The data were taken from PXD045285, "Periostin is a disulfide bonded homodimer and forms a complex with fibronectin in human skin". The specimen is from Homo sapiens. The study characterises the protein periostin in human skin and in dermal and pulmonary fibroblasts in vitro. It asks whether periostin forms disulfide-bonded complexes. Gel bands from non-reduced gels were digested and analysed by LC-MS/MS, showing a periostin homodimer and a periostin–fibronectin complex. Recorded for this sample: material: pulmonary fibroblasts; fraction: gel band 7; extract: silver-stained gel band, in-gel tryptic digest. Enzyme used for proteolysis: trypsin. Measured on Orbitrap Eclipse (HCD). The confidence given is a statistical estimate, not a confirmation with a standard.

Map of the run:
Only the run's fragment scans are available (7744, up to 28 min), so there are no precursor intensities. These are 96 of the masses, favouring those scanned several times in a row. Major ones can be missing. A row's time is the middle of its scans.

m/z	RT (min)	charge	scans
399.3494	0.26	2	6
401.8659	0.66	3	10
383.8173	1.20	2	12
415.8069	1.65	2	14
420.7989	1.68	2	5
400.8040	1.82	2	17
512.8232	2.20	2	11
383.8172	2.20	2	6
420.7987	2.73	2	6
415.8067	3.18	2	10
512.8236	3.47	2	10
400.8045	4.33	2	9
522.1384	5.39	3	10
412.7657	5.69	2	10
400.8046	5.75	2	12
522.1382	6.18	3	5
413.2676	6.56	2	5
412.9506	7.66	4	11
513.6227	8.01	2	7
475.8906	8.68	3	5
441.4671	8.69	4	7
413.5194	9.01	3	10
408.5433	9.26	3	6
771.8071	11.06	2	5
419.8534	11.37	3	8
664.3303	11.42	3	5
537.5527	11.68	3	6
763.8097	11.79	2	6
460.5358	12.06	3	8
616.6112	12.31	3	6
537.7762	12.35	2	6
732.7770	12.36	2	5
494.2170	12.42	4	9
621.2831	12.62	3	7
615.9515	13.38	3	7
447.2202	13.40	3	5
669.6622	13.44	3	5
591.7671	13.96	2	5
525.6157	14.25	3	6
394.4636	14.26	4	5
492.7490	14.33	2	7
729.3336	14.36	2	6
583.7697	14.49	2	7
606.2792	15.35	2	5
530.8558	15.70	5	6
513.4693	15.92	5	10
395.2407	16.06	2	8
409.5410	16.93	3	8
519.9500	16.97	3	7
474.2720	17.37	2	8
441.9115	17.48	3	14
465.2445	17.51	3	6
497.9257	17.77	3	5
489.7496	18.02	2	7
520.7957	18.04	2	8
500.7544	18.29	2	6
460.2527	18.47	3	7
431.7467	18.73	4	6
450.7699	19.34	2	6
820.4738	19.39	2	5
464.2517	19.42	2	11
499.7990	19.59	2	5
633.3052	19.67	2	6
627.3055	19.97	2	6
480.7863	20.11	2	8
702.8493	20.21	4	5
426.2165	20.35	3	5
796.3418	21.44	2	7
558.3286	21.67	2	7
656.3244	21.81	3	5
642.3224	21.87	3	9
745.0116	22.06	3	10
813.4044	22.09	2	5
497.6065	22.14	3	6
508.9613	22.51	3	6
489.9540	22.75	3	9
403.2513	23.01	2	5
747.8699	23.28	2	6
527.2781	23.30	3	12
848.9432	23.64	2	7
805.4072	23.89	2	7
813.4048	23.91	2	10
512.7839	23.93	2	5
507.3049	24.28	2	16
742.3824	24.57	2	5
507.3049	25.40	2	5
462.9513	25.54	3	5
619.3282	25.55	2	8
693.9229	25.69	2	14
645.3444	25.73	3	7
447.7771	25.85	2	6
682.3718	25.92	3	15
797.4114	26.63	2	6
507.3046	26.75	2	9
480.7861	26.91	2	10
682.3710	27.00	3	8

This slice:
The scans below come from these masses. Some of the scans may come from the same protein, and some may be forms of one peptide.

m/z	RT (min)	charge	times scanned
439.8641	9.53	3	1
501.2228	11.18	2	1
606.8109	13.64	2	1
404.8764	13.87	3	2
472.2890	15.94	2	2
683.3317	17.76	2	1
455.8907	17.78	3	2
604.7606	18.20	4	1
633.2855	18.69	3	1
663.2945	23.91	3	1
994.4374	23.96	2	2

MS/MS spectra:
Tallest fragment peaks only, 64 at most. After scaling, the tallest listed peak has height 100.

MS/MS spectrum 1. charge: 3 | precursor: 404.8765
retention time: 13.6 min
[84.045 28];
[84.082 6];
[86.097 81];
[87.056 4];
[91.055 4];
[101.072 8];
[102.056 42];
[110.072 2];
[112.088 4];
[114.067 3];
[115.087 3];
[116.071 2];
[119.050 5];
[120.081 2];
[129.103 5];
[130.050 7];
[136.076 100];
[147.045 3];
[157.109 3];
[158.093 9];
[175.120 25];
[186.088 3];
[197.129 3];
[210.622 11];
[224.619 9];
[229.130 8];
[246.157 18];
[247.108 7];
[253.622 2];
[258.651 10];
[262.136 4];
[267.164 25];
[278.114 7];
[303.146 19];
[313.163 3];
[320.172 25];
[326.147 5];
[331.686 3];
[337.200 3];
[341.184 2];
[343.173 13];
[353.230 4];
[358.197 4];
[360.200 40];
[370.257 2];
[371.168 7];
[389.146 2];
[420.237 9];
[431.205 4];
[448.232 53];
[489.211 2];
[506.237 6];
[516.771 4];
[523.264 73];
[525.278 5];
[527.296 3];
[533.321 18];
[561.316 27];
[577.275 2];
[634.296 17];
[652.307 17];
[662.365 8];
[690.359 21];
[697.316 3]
Best hit: YRQLEYNAR
How sure: firm, 99%
Fragment annotation: immonium E-H2O (84.045) | immonium L/I (86.097) | immonium N (87.056) | immonium Q (101.072) | immonium E (102.056) | immonium R-NH3 (112.088) | immonium Y (136.076) | y1-H2O (157.109) | y1-NH3 (158.093) | y1 (175.120) | internal NA (186.088) | b3++ (224.619) | y2-NH3 (229.130) | y2 (246.157) | y4-NH3++ (253.622) | y4++ (262.136) | internal YN (278.114) | b2-NH3 (303.146) | b2 (320.172) | y3-NH3 (343.173) | y3 (360.200) | a3 (420.237) | b3-NH3 (431.205) | b3 (448.232) | y4-NH3 (506.237) | y8-NH3++ (516.771) | y4 (523.264) | y8++ (525.278) | internal RQLE (527.296) | a4 (533.321) | b4 (561.316) | y5-H2O (634.296) | y5 (652.307) | a5 (662.365) | b5 (690.359)

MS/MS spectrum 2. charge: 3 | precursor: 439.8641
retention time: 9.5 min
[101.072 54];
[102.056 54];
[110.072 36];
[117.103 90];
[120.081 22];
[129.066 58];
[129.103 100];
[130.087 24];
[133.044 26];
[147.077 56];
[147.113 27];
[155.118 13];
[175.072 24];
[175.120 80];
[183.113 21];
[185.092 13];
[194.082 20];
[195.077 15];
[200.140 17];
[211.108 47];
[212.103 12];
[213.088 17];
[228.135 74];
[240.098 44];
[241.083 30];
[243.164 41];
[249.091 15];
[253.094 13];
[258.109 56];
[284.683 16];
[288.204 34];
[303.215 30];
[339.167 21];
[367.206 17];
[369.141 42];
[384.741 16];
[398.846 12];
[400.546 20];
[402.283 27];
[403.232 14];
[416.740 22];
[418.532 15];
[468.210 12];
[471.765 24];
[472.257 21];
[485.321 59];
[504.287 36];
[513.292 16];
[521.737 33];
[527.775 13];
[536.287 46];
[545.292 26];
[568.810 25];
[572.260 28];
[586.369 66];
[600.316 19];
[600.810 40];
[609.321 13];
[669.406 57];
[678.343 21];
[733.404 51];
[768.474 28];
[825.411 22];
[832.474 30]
Best hit: SSTGC(cam)FSNKSDK
How sure: good, 90%
Fragment annotation: immonium F (120.081) | y1-H2O (129.103) | y1-NH3 (130.087) | immonium C(cam) (133.044) | a2 (147.077) | y1 (147.113) | b2 (175.072) | b3-H2O (258.109) | y9++ (521.737) | y10++ (572.260) | y6 (678.343) | y7 (825.411)

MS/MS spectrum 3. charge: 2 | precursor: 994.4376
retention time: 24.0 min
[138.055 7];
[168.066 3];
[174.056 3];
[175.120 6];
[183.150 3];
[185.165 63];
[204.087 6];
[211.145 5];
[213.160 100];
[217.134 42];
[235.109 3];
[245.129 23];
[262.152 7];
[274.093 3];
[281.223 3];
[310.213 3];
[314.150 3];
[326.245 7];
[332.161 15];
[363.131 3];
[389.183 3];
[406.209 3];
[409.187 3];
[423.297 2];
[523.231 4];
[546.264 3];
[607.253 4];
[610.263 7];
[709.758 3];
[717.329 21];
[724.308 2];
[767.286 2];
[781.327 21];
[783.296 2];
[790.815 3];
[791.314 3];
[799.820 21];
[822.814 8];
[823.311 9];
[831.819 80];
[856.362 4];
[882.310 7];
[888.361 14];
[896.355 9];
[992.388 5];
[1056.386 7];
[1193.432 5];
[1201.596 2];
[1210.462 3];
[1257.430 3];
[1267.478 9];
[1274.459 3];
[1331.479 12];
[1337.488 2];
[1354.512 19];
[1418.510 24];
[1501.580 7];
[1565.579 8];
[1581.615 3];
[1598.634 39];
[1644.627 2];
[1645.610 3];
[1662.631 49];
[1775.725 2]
Best hit: VIIPFSGW(diox)C(cam)DGNSNM(ox)SR
How sure: good, 90%
Fragment annotation: y1 (175.120) | internal IP-CO (183.150) | a2 (185.165) | internal IP (211.145) | b2 (213.160) | internal PF-CO (217.134) | internal FS (235.109) | internal PF (245.129) | y2 (262.152) | internal PFS-H2O (314.150) | b3 (326.245) | internal PFS (332.161) | internal SGW(diox) (363.131) | internal PFSG (389.183) | y3 (409.187) | b4 (423.297) | y4 (523.231) | y5-CH4SO (546.264) | internal PFSGW(diox) (607.253) | y5 (610.263) | y12++ (709.758) | y7-CH4SO (717.329) | y6 (724.308) | internal PFSGW(diox)C(cam) (767.286) | y7 (781.327) | y13++ (783.296) | y14-CH4SO++ (799.820) | y14-H2O++ (822.814) | y14-NH3++ (823.311) | y14++ (831.819) | y15-CH4SO++ (856.362) | y15++ (888.361) | y8 (896.355) | y9-CH4SO (992.388) | y9 (1056.386) | y10-CH4SO (1210.462) | y10-NH3 (1257.430) | y11-CH4SO (1267.478) | y10 (1274.459) | y11 (1331.479) | y12-CH4SO (1354.512) | y12 (1418.510) | y13-CH4SO (1501.580) | y13 (1565.579) | y14-CH4SO (1598.634) | y14-H2O (1644.627) | y14-NH3 (1645.610) | y14 (1662.631) | y15 (1775.725)

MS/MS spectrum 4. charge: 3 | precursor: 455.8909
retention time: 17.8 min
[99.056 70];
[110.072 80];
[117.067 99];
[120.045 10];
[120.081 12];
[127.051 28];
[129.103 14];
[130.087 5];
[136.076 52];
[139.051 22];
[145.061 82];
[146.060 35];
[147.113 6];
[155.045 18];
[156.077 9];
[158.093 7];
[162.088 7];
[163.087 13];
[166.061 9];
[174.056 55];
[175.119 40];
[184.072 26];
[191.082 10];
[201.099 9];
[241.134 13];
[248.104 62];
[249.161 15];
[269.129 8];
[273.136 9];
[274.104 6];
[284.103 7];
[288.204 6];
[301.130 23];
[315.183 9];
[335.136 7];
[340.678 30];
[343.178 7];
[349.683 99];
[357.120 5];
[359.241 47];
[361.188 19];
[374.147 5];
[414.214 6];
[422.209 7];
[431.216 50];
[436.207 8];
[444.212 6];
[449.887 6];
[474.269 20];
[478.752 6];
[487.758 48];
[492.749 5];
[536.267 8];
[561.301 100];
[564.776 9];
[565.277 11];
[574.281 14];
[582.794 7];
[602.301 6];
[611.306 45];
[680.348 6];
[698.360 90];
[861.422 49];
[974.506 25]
Best hit: GSGW(kyn)LYHSDAIR
How sure: good, 90%
Fragment annotation: immonium H (110.072) | a2 (117.067) | b2-H2O (127.051) | immonium Y (136.076) | b2 (145.061) | y1-NH3 (158.093) | y1 (175.119) | b3-H2O (184.072) | internal GW(kyn) (248.104) | internal YH-CO (273.136) | internal SDA (274.104) | y2 (288.204) | internal YH (301.130) | internal SGW(kyn) (335.136) | y6-H2O++ (340.678) | y6++ (349.683) | y3 (359.241) | internal GW(kyn)L (361.188) | b4-H2O (374.147) | internal LYH (414.214) | y7-H2O++ (422.209) | y7++ (431.216) | prec-H2O+++ (449.887) | y4 (474.269) | y8-H2O++ (478.752) | y8++ (487.758) | y5 (561.301) | y9-NH3++ (574.281) | y9++ (582.794) | y10-H2O++ (602.301) | y10++ (611.306) | y6-H2O (680.348) | y6 (698.360) | y7 (861.422) | y8 (974.506)

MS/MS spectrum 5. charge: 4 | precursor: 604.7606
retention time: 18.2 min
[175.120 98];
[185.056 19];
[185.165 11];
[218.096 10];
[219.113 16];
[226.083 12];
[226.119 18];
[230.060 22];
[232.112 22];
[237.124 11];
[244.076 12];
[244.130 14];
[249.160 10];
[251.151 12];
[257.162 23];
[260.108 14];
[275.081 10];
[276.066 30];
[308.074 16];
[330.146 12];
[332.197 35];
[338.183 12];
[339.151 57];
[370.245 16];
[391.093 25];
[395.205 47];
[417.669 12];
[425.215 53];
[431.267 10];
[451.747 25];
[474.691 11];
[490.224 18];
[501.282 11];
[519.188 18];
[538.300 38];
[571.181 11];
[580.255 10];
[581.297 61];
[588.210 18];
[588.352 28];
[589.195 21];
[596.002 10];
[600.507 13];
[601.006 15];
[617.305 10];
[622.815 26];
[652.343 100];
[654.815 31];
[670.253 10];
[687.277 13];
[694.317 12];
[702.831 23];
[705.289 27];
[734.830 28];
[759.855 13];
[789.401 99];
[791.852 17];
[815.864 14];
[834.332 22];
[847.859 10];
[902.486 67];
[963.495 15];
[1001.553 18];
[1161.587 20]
Best hit: C(cam)DDKSVENC(cam)M(ox)C(cam)VLHNLSYR
How sure: firm, 99%
Fragment annotation: y1 (175.120) | internal C(cam)V-CO (232.112) | internal DK (244.130) | internal LH (251.151) | internal C(cam)V (260.108) | internal NC(cam) (275.081) | b2 (276.066) | internal C(cam)M(ox) (308.074) | y2 (338.183) | b3 (391.093) | y6++ (395.205) | b7++ (417.669) | y3 (425.215) | y7++ (451.747) | b8++ (474.691) | y11+++ (490.224) | y8++ (501.282) | b4 (519.188) | y4 (538.300) | y9++ (581.297) | b5-H2O (588.210) | b5-NH3 (589.195) | prec-NH3++++ (600.507) | y10-CH4SO++ (622.815) | y5 (652.343) | y10++ (654.815) | b6-H2O (687.277) | y11-CH4SO++ (702.831) | b6 (705.289) | y11++ (734.830) | y12-CH4SO++ (759.855) | y6 (789.401) | y12++ (791.852) | b7 (834.332) | y13-NH3++ (847.859) | y7 (902.486) | y8 (1001.553) | y9 (1161.587)

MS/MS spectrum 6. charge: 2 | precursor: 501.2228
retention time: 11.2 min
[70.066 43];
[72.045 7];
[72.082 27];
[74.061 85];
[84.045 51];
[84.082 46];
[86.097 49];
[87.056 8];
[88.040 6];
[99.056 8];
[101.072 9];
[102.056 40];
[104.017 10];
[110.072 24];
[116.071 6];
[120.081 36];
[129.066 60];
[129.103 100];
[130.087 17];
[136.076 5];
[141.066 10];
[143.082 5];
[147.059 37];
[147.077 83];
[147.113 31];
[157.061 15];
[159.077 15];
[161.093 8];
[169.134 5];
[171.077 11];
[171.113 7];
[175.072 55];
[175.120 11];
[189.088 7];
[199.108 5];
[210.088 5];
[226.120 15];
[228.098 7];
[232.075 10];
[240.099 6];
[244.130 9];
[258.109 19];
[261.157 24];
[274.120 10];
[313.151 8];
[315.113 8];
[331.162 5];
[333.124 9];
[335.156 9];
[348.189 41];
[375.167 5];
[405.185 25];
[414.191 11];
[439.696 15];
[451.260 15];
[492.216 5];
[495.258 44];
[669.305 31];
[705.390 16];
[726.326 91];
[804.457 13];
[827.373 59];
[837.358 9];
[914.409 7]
Compared with scan 2, the neutral mass is about 316.14 Da lighter. Shared peaks include scan 2's b2 and y1. Shifted by that mass, divided by the ion's charge: scan 2's y10++ to 414.191 (y7++ here).
Best hit: SSTGC(pam)FSNK
How sure: good, 90%
Fragment annotation: immonium T (74.061) | immonium K-NH3 (84.082) | immonium N (87.056) | immonium F (120.081) | y1-H2O (129.103) | y1-NH3 (130.087) | internal TG-H2O (141.066) | a2 (147.077) | y1 (147.113) | b2-H2O (157.061) | internal TG (159.077) | internal ST-CO (161.093) | internal ST-H2O (171.077) | b2 (175.072) | internal ST (189.088) | internal GC(pam) (232.075) | y2-NH3 (244.130) | b3-H2O (258.109) | y2 (261.157) | internal TGC(pam)-H2O (315.113) | y3-NH3 (331.162) | internal TGC(pam) (333.124) | y5++ (335.156) | y3 (348.189) | y7-H2O++ (405.185) | y7++ (414.191) | prec-H2O++ (492.216) | y4 (495.258) | y5 (669.305) | y6 (726.326) | y7 (827.373) | y8 (914.409)

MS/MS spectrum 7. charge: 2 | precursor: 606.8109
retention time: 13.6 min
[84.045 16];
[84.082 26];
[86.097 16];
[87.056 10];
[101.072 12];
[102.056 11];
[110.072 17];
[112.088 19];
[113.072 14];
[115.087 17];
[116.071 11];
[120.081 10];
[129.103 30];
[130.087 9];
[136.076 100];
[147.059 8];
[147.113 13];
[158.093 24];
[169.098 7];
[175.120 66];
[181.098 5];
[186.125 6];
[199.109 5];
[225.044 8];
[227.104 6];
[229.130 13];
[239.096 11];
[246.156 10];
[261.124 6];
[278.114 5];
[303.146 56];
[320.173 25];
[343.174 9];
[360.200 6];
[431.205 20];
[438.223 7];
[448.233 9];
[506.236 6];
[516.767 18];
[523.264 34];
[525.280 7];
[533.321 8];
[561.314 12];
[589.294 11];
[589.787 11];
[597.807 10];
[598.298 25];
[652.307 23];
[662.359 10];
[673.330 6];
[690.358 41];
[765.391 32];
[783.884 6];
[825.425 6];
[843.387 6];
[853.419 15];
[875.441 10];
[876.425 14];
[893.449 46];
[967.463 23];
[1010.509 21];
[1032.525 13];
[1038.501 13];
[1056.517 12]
Same neutral mass as scan 1, at another charge and at about the same time. Shared peaks include that scan's b4, b5, y1, y2, y3, y4, y5 and y8++.
Best hit: YRQLEYNAR
How sure: firm, 99%
Fragment annotation: immonium E-H2O (84.045) | immonium L/I (86.097) | immonium N (87.056) | immonium Q (101.072) | immonium E (102.056) | immonium R-NH3 (112.088) | immonium Y (136.076) | y1-NH3 (158.093) | y1 (175.120) | y2-NH3 (229.130) | y2 (246.156) | internal YN (278.114) | b2-NH3 (303.146) | b2 (320.173) | y3-NH3 (343.174) | y3 (360.200) | b3-NH3 (431.205) | y7-H2O++ (438.223) | b3 (448.233) | y4-NH3 (506.236) | y8-NH3++ (516.767) | y4 (523.264) | y8++ (525.280) | a4 (533.321) | b4 (561.314) | prec-H2O++ (597.807) | prec-NH3++ (598.298) | y5 (652.307) | a5 (662.359) | b5-NH3 (673.330) | b5 (690.358) | y6 (765.391) | a6 (825.425) | b6 (853.419) | y7-H2O (875.441) | y7-NH3 (876.425) | y7 (893.449) | b7 (967.463) | a8 (1010.509) | y8-NH3 (1032.525) | b8 (1038.501)

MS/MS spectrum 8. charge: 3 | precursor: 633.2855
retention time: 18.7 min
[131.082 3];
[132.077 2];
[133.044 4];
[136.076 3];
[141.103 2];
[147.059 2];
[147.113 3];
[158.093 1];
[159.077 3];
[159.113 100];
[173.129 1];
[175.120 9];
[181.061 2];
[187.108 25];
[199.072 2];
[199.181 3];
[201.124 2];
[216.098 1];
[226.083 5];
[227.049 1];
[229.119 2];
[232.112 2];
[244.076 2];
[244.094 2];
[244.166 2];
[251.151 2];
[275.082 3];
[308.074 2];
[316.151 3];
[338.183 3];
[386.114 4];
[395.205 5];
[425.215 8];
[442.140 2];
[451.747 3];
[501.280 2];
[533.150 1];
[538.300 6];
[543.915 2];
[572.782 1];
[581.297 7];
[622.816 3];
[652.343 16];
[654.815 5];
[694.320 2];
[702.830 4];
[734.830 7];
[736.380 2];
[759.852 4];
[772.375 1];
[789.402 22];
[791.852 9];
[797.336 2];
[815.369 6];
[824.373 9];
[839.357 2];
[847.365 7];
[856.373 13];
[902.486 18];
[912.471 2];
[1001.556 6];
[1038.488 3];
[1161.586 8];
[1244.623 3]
Against scan 5, this peptide measures about 518.18 Da lighter. Shared peaks include scan 5's y7++, y8, y8++, y9, y9++, y10++, y11++ and y12++. Shifted by that mass: that scan's b6 to 187.108 (b2 here), b7 to 316.151 (b3 here).
Best hit: SVENC(cam)M(ox)C(cam)VLHNLSYR
How sure: firm, 99%
Fragment annotation: immonium C(cam) (133.044) | immonium Y (136.076) | y1-NH3 (158.093) | a2 (159.113) | internal LS-CO (173.129) | y1 (175.120) | b2 (187.108) | internal LS (201.124) | internal EN-CO (216.098) | internal EN-H2O (226.083) | internal VE (229.119) | internal EN (244.094) | internal LH (251.151) | internal NC(cam) (275.082) | internal C(cam)M(ox) (308.074) | b3 (316.151) | y2 (338.183) | y6++ (395.205) | y3 (425.215) | y7++ (451.747) | y8++ (501.280) | y4 (538.300) | y9-NH3++ (572.782) | y9++ (581.297) | y10-CH4SO++ (622.816) | y5 (652.343) | y10++ (654.815) | y11-CH4SO++ (702.830) | y11++ (734.830) | y12-CH4SO++ (759.852) | y6-NH3 (772.375) | y6 (789.402) | y12++ (791.852) | y13-CH4SO++ (824.373) | y13-H2O++ (847.365) | y13++ (856.373) | y7 (902.486) | y8 (1001.556) | y9 (1161.586) | y10-CH4SO (1244.623)

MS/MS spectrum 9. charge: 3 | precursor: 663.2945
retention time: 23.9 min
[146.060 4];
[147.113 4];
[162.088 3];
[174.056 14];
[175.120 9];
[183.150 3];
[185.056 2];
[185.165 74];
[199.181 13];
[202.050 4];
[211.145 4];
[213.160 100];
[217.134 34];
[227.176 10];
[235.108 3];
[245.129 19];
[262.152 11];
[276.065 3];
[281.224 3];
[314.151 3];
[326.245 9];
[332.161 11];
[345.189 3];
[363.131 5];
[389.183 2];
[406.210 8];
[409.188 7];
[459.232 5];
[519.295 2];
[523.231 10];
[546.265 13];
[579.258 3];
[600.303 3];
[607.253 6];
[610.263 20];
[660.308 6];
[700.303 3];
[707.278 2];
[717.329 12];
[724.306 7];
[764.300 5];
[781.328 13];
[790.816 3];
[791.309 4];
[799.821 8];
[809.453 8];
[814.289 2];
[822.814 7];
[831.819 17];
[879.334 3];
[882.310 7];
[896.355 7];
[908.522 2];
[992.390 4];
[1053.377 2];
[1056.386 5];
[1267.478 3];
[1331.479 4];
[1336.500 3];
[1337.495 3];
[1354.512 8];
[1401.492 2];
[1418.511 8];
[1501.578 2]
Same neutral mass as scan 3, at another charge and at about the same time. Shared peaks include scan 3's y5, y6, y7, y8, y9, y11, y12 and y14++.
Best hit: VIIPFSGW(diox)C(cam)DGNSNM(ox)SR
How sure: good, 85%
Fragment annotation: y1 (175.120) | internal IP-CO (183.150) | a2 (185.165) | internal II-CO (199.181) | internal IP (211.145) | b2 (213.160) | internal PF-CO (217.134) | internal II (227.176) | internal FS (235.108) | internal PF (245.129) | y2 (262.152) | internal C(cam)D (276.065) | internal PFS-H2O (314.151) | b3 (326.245) | internal PFS (332.161) | y3-CH4SO (345.189) | internal SGW(diox) (363.131) | internal PFSG (389.183) | y3 (409.188) | y4-CH4SO (459.232) | y4 (523.231) | y5-CH4SO (546.265) | internal PFSGW(diox) (607.253) | y5 (610.263) | y6-CH4SO (660.308) | y6-NH3 (707.278) | y7-CH4SO (717.329) | y6 (724.306) | y7-NH3 (764.300) | y7 (781.328) | y14-CH4SO++ (799.821) | y14-H2O++ (822.814) | y14++ (831.819) | y8-NH3 (879.334) | y8 (896.355) | y9-CH4SO (992.390) | y9 (1056.386) | y11-CH4SO (1267.478) | y11 (1331.479) | y12-CH4SO (1354.512) | y12-NH3 (1401.492) | y12 (1418.511) | y13-CH4SO (1501.578)

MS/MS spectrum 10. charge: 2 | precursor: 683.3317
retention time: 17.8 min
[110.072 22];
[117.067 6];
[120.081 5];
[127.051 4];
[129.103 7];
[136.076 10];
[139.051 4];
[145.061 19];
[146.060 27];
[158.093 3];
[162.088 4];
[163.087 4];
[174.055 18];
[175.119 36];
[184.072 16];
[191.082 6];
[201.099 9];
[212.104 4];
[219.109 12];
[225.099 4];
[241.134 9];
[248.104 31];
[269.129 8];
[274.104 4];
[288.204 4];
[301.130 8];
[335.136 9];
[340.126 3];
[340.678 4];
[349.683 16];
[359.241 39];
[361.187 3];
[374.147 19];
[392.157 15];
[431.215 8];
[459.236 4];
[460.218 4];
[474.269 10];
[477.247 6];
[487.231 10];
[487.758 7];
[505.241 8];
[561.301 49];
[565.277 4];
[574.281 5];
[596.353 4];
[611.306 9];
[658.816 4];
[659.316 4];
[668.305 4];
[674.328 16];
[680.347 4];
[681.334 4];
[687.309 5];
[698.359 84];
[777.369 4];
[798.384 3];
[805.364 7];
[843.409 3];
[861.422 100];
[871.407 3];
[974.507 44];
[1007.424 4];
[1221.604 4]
Same neutral mass as scan 4, at another charge and at about the same time. Recurring here: scan 4's y5, y6, y6++, y7, y7++, y8, y8++ and y10++.
Best hit: GSGW(kyn)LYHSDAIR
How sure: good, 90%
Fragment annotation: immonium H (110.072) | a2 (117.067) | b2-H2O (127.051) | immonium Y (136.076) | b2 (145.061) | y1-NH3 (158.093) | y1 (175.119) | b3-H2O (184.072) | internal HS (225.099) | internal GW(kyn) (248.104) | internal SDA (274.104) | y2 (288.204) | internal YH (301.130) | internal SGW(kyn) (335.136) | internal HSD (340.126) | y6-H2O++ (340.678) | y6++ (349.683) | y3 (359.241) | internal GW(kyn)L (361.187) | b4-H2O (374.147) | b4 (392.157) | y7++ (431.215) | y4 (474.269) | a5 (477.247) | b5-H2O (487.231) | y8++ (487.758) | b5 (505.241) | y5 (561.301) | y9-NH3++ (574.281) | y10++ (611.306) | b6 (668.305) | prec-H2O++ (674.328) | y6-H2O (680.347) | y6-NH3 (681.334) | y6 (698.359) | a7 (777.369) | b7 (805.364) | y7-H2O (843.409) | y7 (861.422) | y8 (974.507) | b9 (1007.424) | y10 (1221.604)

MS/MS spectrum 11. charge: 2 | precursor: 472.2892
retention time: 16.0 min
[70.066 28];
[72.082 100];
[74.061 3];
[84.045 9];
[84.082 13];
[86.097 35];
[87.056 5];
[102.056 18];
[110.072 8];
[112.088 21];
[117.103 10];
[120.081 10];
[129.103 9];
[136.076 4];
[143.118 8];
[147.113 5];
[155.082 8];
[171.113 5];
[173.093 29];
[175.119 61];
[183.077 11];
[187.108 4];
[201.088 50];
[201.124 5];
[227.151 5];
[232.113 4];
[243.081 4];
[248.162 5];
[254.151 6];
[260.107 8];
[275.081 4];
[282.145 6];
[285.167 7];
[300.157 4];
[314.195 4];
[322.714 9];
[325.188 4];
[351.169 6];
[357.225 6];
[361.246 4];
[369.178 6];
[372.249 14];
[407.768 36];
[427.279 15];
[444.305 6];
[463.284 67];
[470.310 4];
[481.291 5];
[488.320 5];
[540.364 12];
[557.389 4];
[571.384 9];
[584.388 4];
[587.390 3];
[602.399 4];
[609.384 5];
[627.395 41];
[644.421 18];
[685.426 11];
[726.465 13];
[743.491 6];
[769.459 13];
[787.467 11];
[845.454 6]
Best hit: EAVSLLRR
How sure: firm, 99%
Fragment annotation: immonium V (72.082) | immonium E-H2O (84.045) | immonium L/I (86.097) | a1 (102.056) | immonium R-NH3 (112.088) | internal AV-CO (143.118) | internal AV (171.113) | a2 (173.093) | y1 (175.119) | b2-H2O (183.077) | internal VS (187.108) | b2 (201.088) | internal SL (201.124) | b3-H2O (282.145) | b3 (300.157) | y2-NH3 (314.195) | y5++ (322.714) | b4-H2O (369.178) | y6++ (372.249) | y7++ (407.768) | y3-NH3 (427.279) | y3 (444.305) | prec-H2O++ (463.284) | internal SLLR (470.310) | y4-NH3 (540.364) | y4 (557.389) | y5-NH3 (627.395) | y5 (644.421) | y6-NH3 (726.465) | y6 (743.491) | b7 (769.459)

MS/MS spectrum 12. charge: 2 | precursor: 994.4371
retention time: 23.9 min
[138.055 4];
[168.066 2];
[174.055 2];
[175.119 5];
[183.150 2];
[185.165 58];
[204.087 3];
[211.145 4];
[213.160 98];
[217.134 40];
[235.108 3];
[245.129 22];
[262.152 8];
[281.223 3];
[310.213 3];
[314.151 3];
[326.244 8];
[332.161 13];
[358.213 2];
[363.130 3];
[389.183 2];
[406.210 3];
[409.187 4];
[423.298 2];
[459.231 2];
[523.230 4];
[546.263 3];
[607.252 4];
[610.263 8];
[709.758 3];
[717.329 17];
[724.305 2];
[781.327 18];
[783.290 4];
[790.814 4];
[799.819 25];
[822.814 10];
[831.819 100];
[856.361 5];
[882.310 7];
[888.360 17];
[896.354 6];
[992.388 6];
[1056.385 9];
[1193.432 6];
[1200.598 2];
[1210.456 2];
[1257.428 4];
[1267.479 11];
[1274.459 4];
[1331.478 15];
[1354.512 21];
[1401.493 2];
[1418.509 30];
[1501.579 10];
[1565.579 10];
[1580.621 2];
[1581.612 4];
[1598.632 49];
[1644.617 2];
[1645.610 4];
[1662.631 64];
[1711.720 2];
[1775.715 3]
The same precursor as scan 3 and at about the same time. Recurring here: that scan's y12, y12++, y13, y13++, y14, y14++, y15 and y15++.
Best hit: VIIPFSGW(diox)C(cam)DGNSNM(ox)SR
How sure: good, 90%
Fragment annotation: y1 (175.119) | internal IP-CO (183.150) | a2 (185.165) | internal IP (211.145) | b2 (213.160) | internal PF-CO (217.134) | internal FS (235.108) | internal PF (245.129) | y2 (262.152) | internal PFS-H2O (314.151) | b3 (326.244) | internal PFS (332.161) | internal IPF (358.213) | internal SGW(diox) (363.130) | internal PFSG (389.183) | y3 (409.187) | b4 (423.298) | y4-CH4SO (459.231) | y4 (523.230) | y5-CH4SO (546.263) | internal PFSGW(diox) (607.252) | y5 (610.263) | y12++ (709.758) | y7-CH4SO (717.329) | y6 (724.305) | y7 (781.327) | y13++ (783.290) | y14-CH4SO++ (799.819) | y14-H2O++ (822.814) | y14++ (831.819) | y15-CH4SO++ (856.361) | y15++ (888.360) | y8 (896.354) | y9-CH4SO (992.388) | y9 (1056.385) | y10-CH4SO (1210.456) | y10-NH3 (1257.428) | y11-CH4SO (1267.479) | y10 (1274.459) | y11 (1331.478) | y12-CH4SO (1354.512) | y12-NH3 (1401.493) | y12 (1418.509) | y13-CH4SO (1501.579) | y13 (1565.579) | y14-CH4SO (1598.632) | y14-H2O (1644.617) | y14-NH3 (1645.610) | y14 (1662.631) | y15-CH4SO (1711.720) | y15 (1775.715)

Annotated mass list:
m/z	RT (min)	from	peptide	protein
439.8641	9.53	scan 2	SSTGC(cam)FSNKSDK	PKP1
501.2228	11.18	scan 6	SSTGC(pam)FSNK	PKP1
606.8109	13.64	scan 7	YRQLEYNAR	PKP1
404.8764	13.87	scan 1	YRQLEYNAR	PKP1
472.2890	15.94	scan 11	EAVSLLRR	PKP1
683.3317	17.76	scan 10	GSGW(kyn)LYHSDAIR	PKP1
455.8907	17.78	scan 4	GSGW(kyn)LYHSDAIR	PKP1
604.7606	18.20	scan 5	C(cam)DDKSVENC(cam)M(ox)C(cam)VLHNLSYR	PKP1
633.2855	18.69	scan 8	SVENC(cam)M(ox)C(cam)VLHNLSYR	PKP1
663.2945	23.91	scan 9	VIIPFSGW(diox)C(cam)DGNSNM(ox)SR	PKP1
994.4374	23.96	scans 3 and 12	VIIPFSGW(diox)C(cam)DGNSNM(ox)SR	PKP1

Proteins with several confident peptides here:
- Scans 1, 2, 3, 4, 5, 6, 7, 8, 9, 10, 11 and 12: 8 peptides of Plakophilin-1 (PKP1, Q13835). These scans cover residues 333-340, 379-395, 467-485, 494-502, 509-520 and 539-550 of its 747 residues.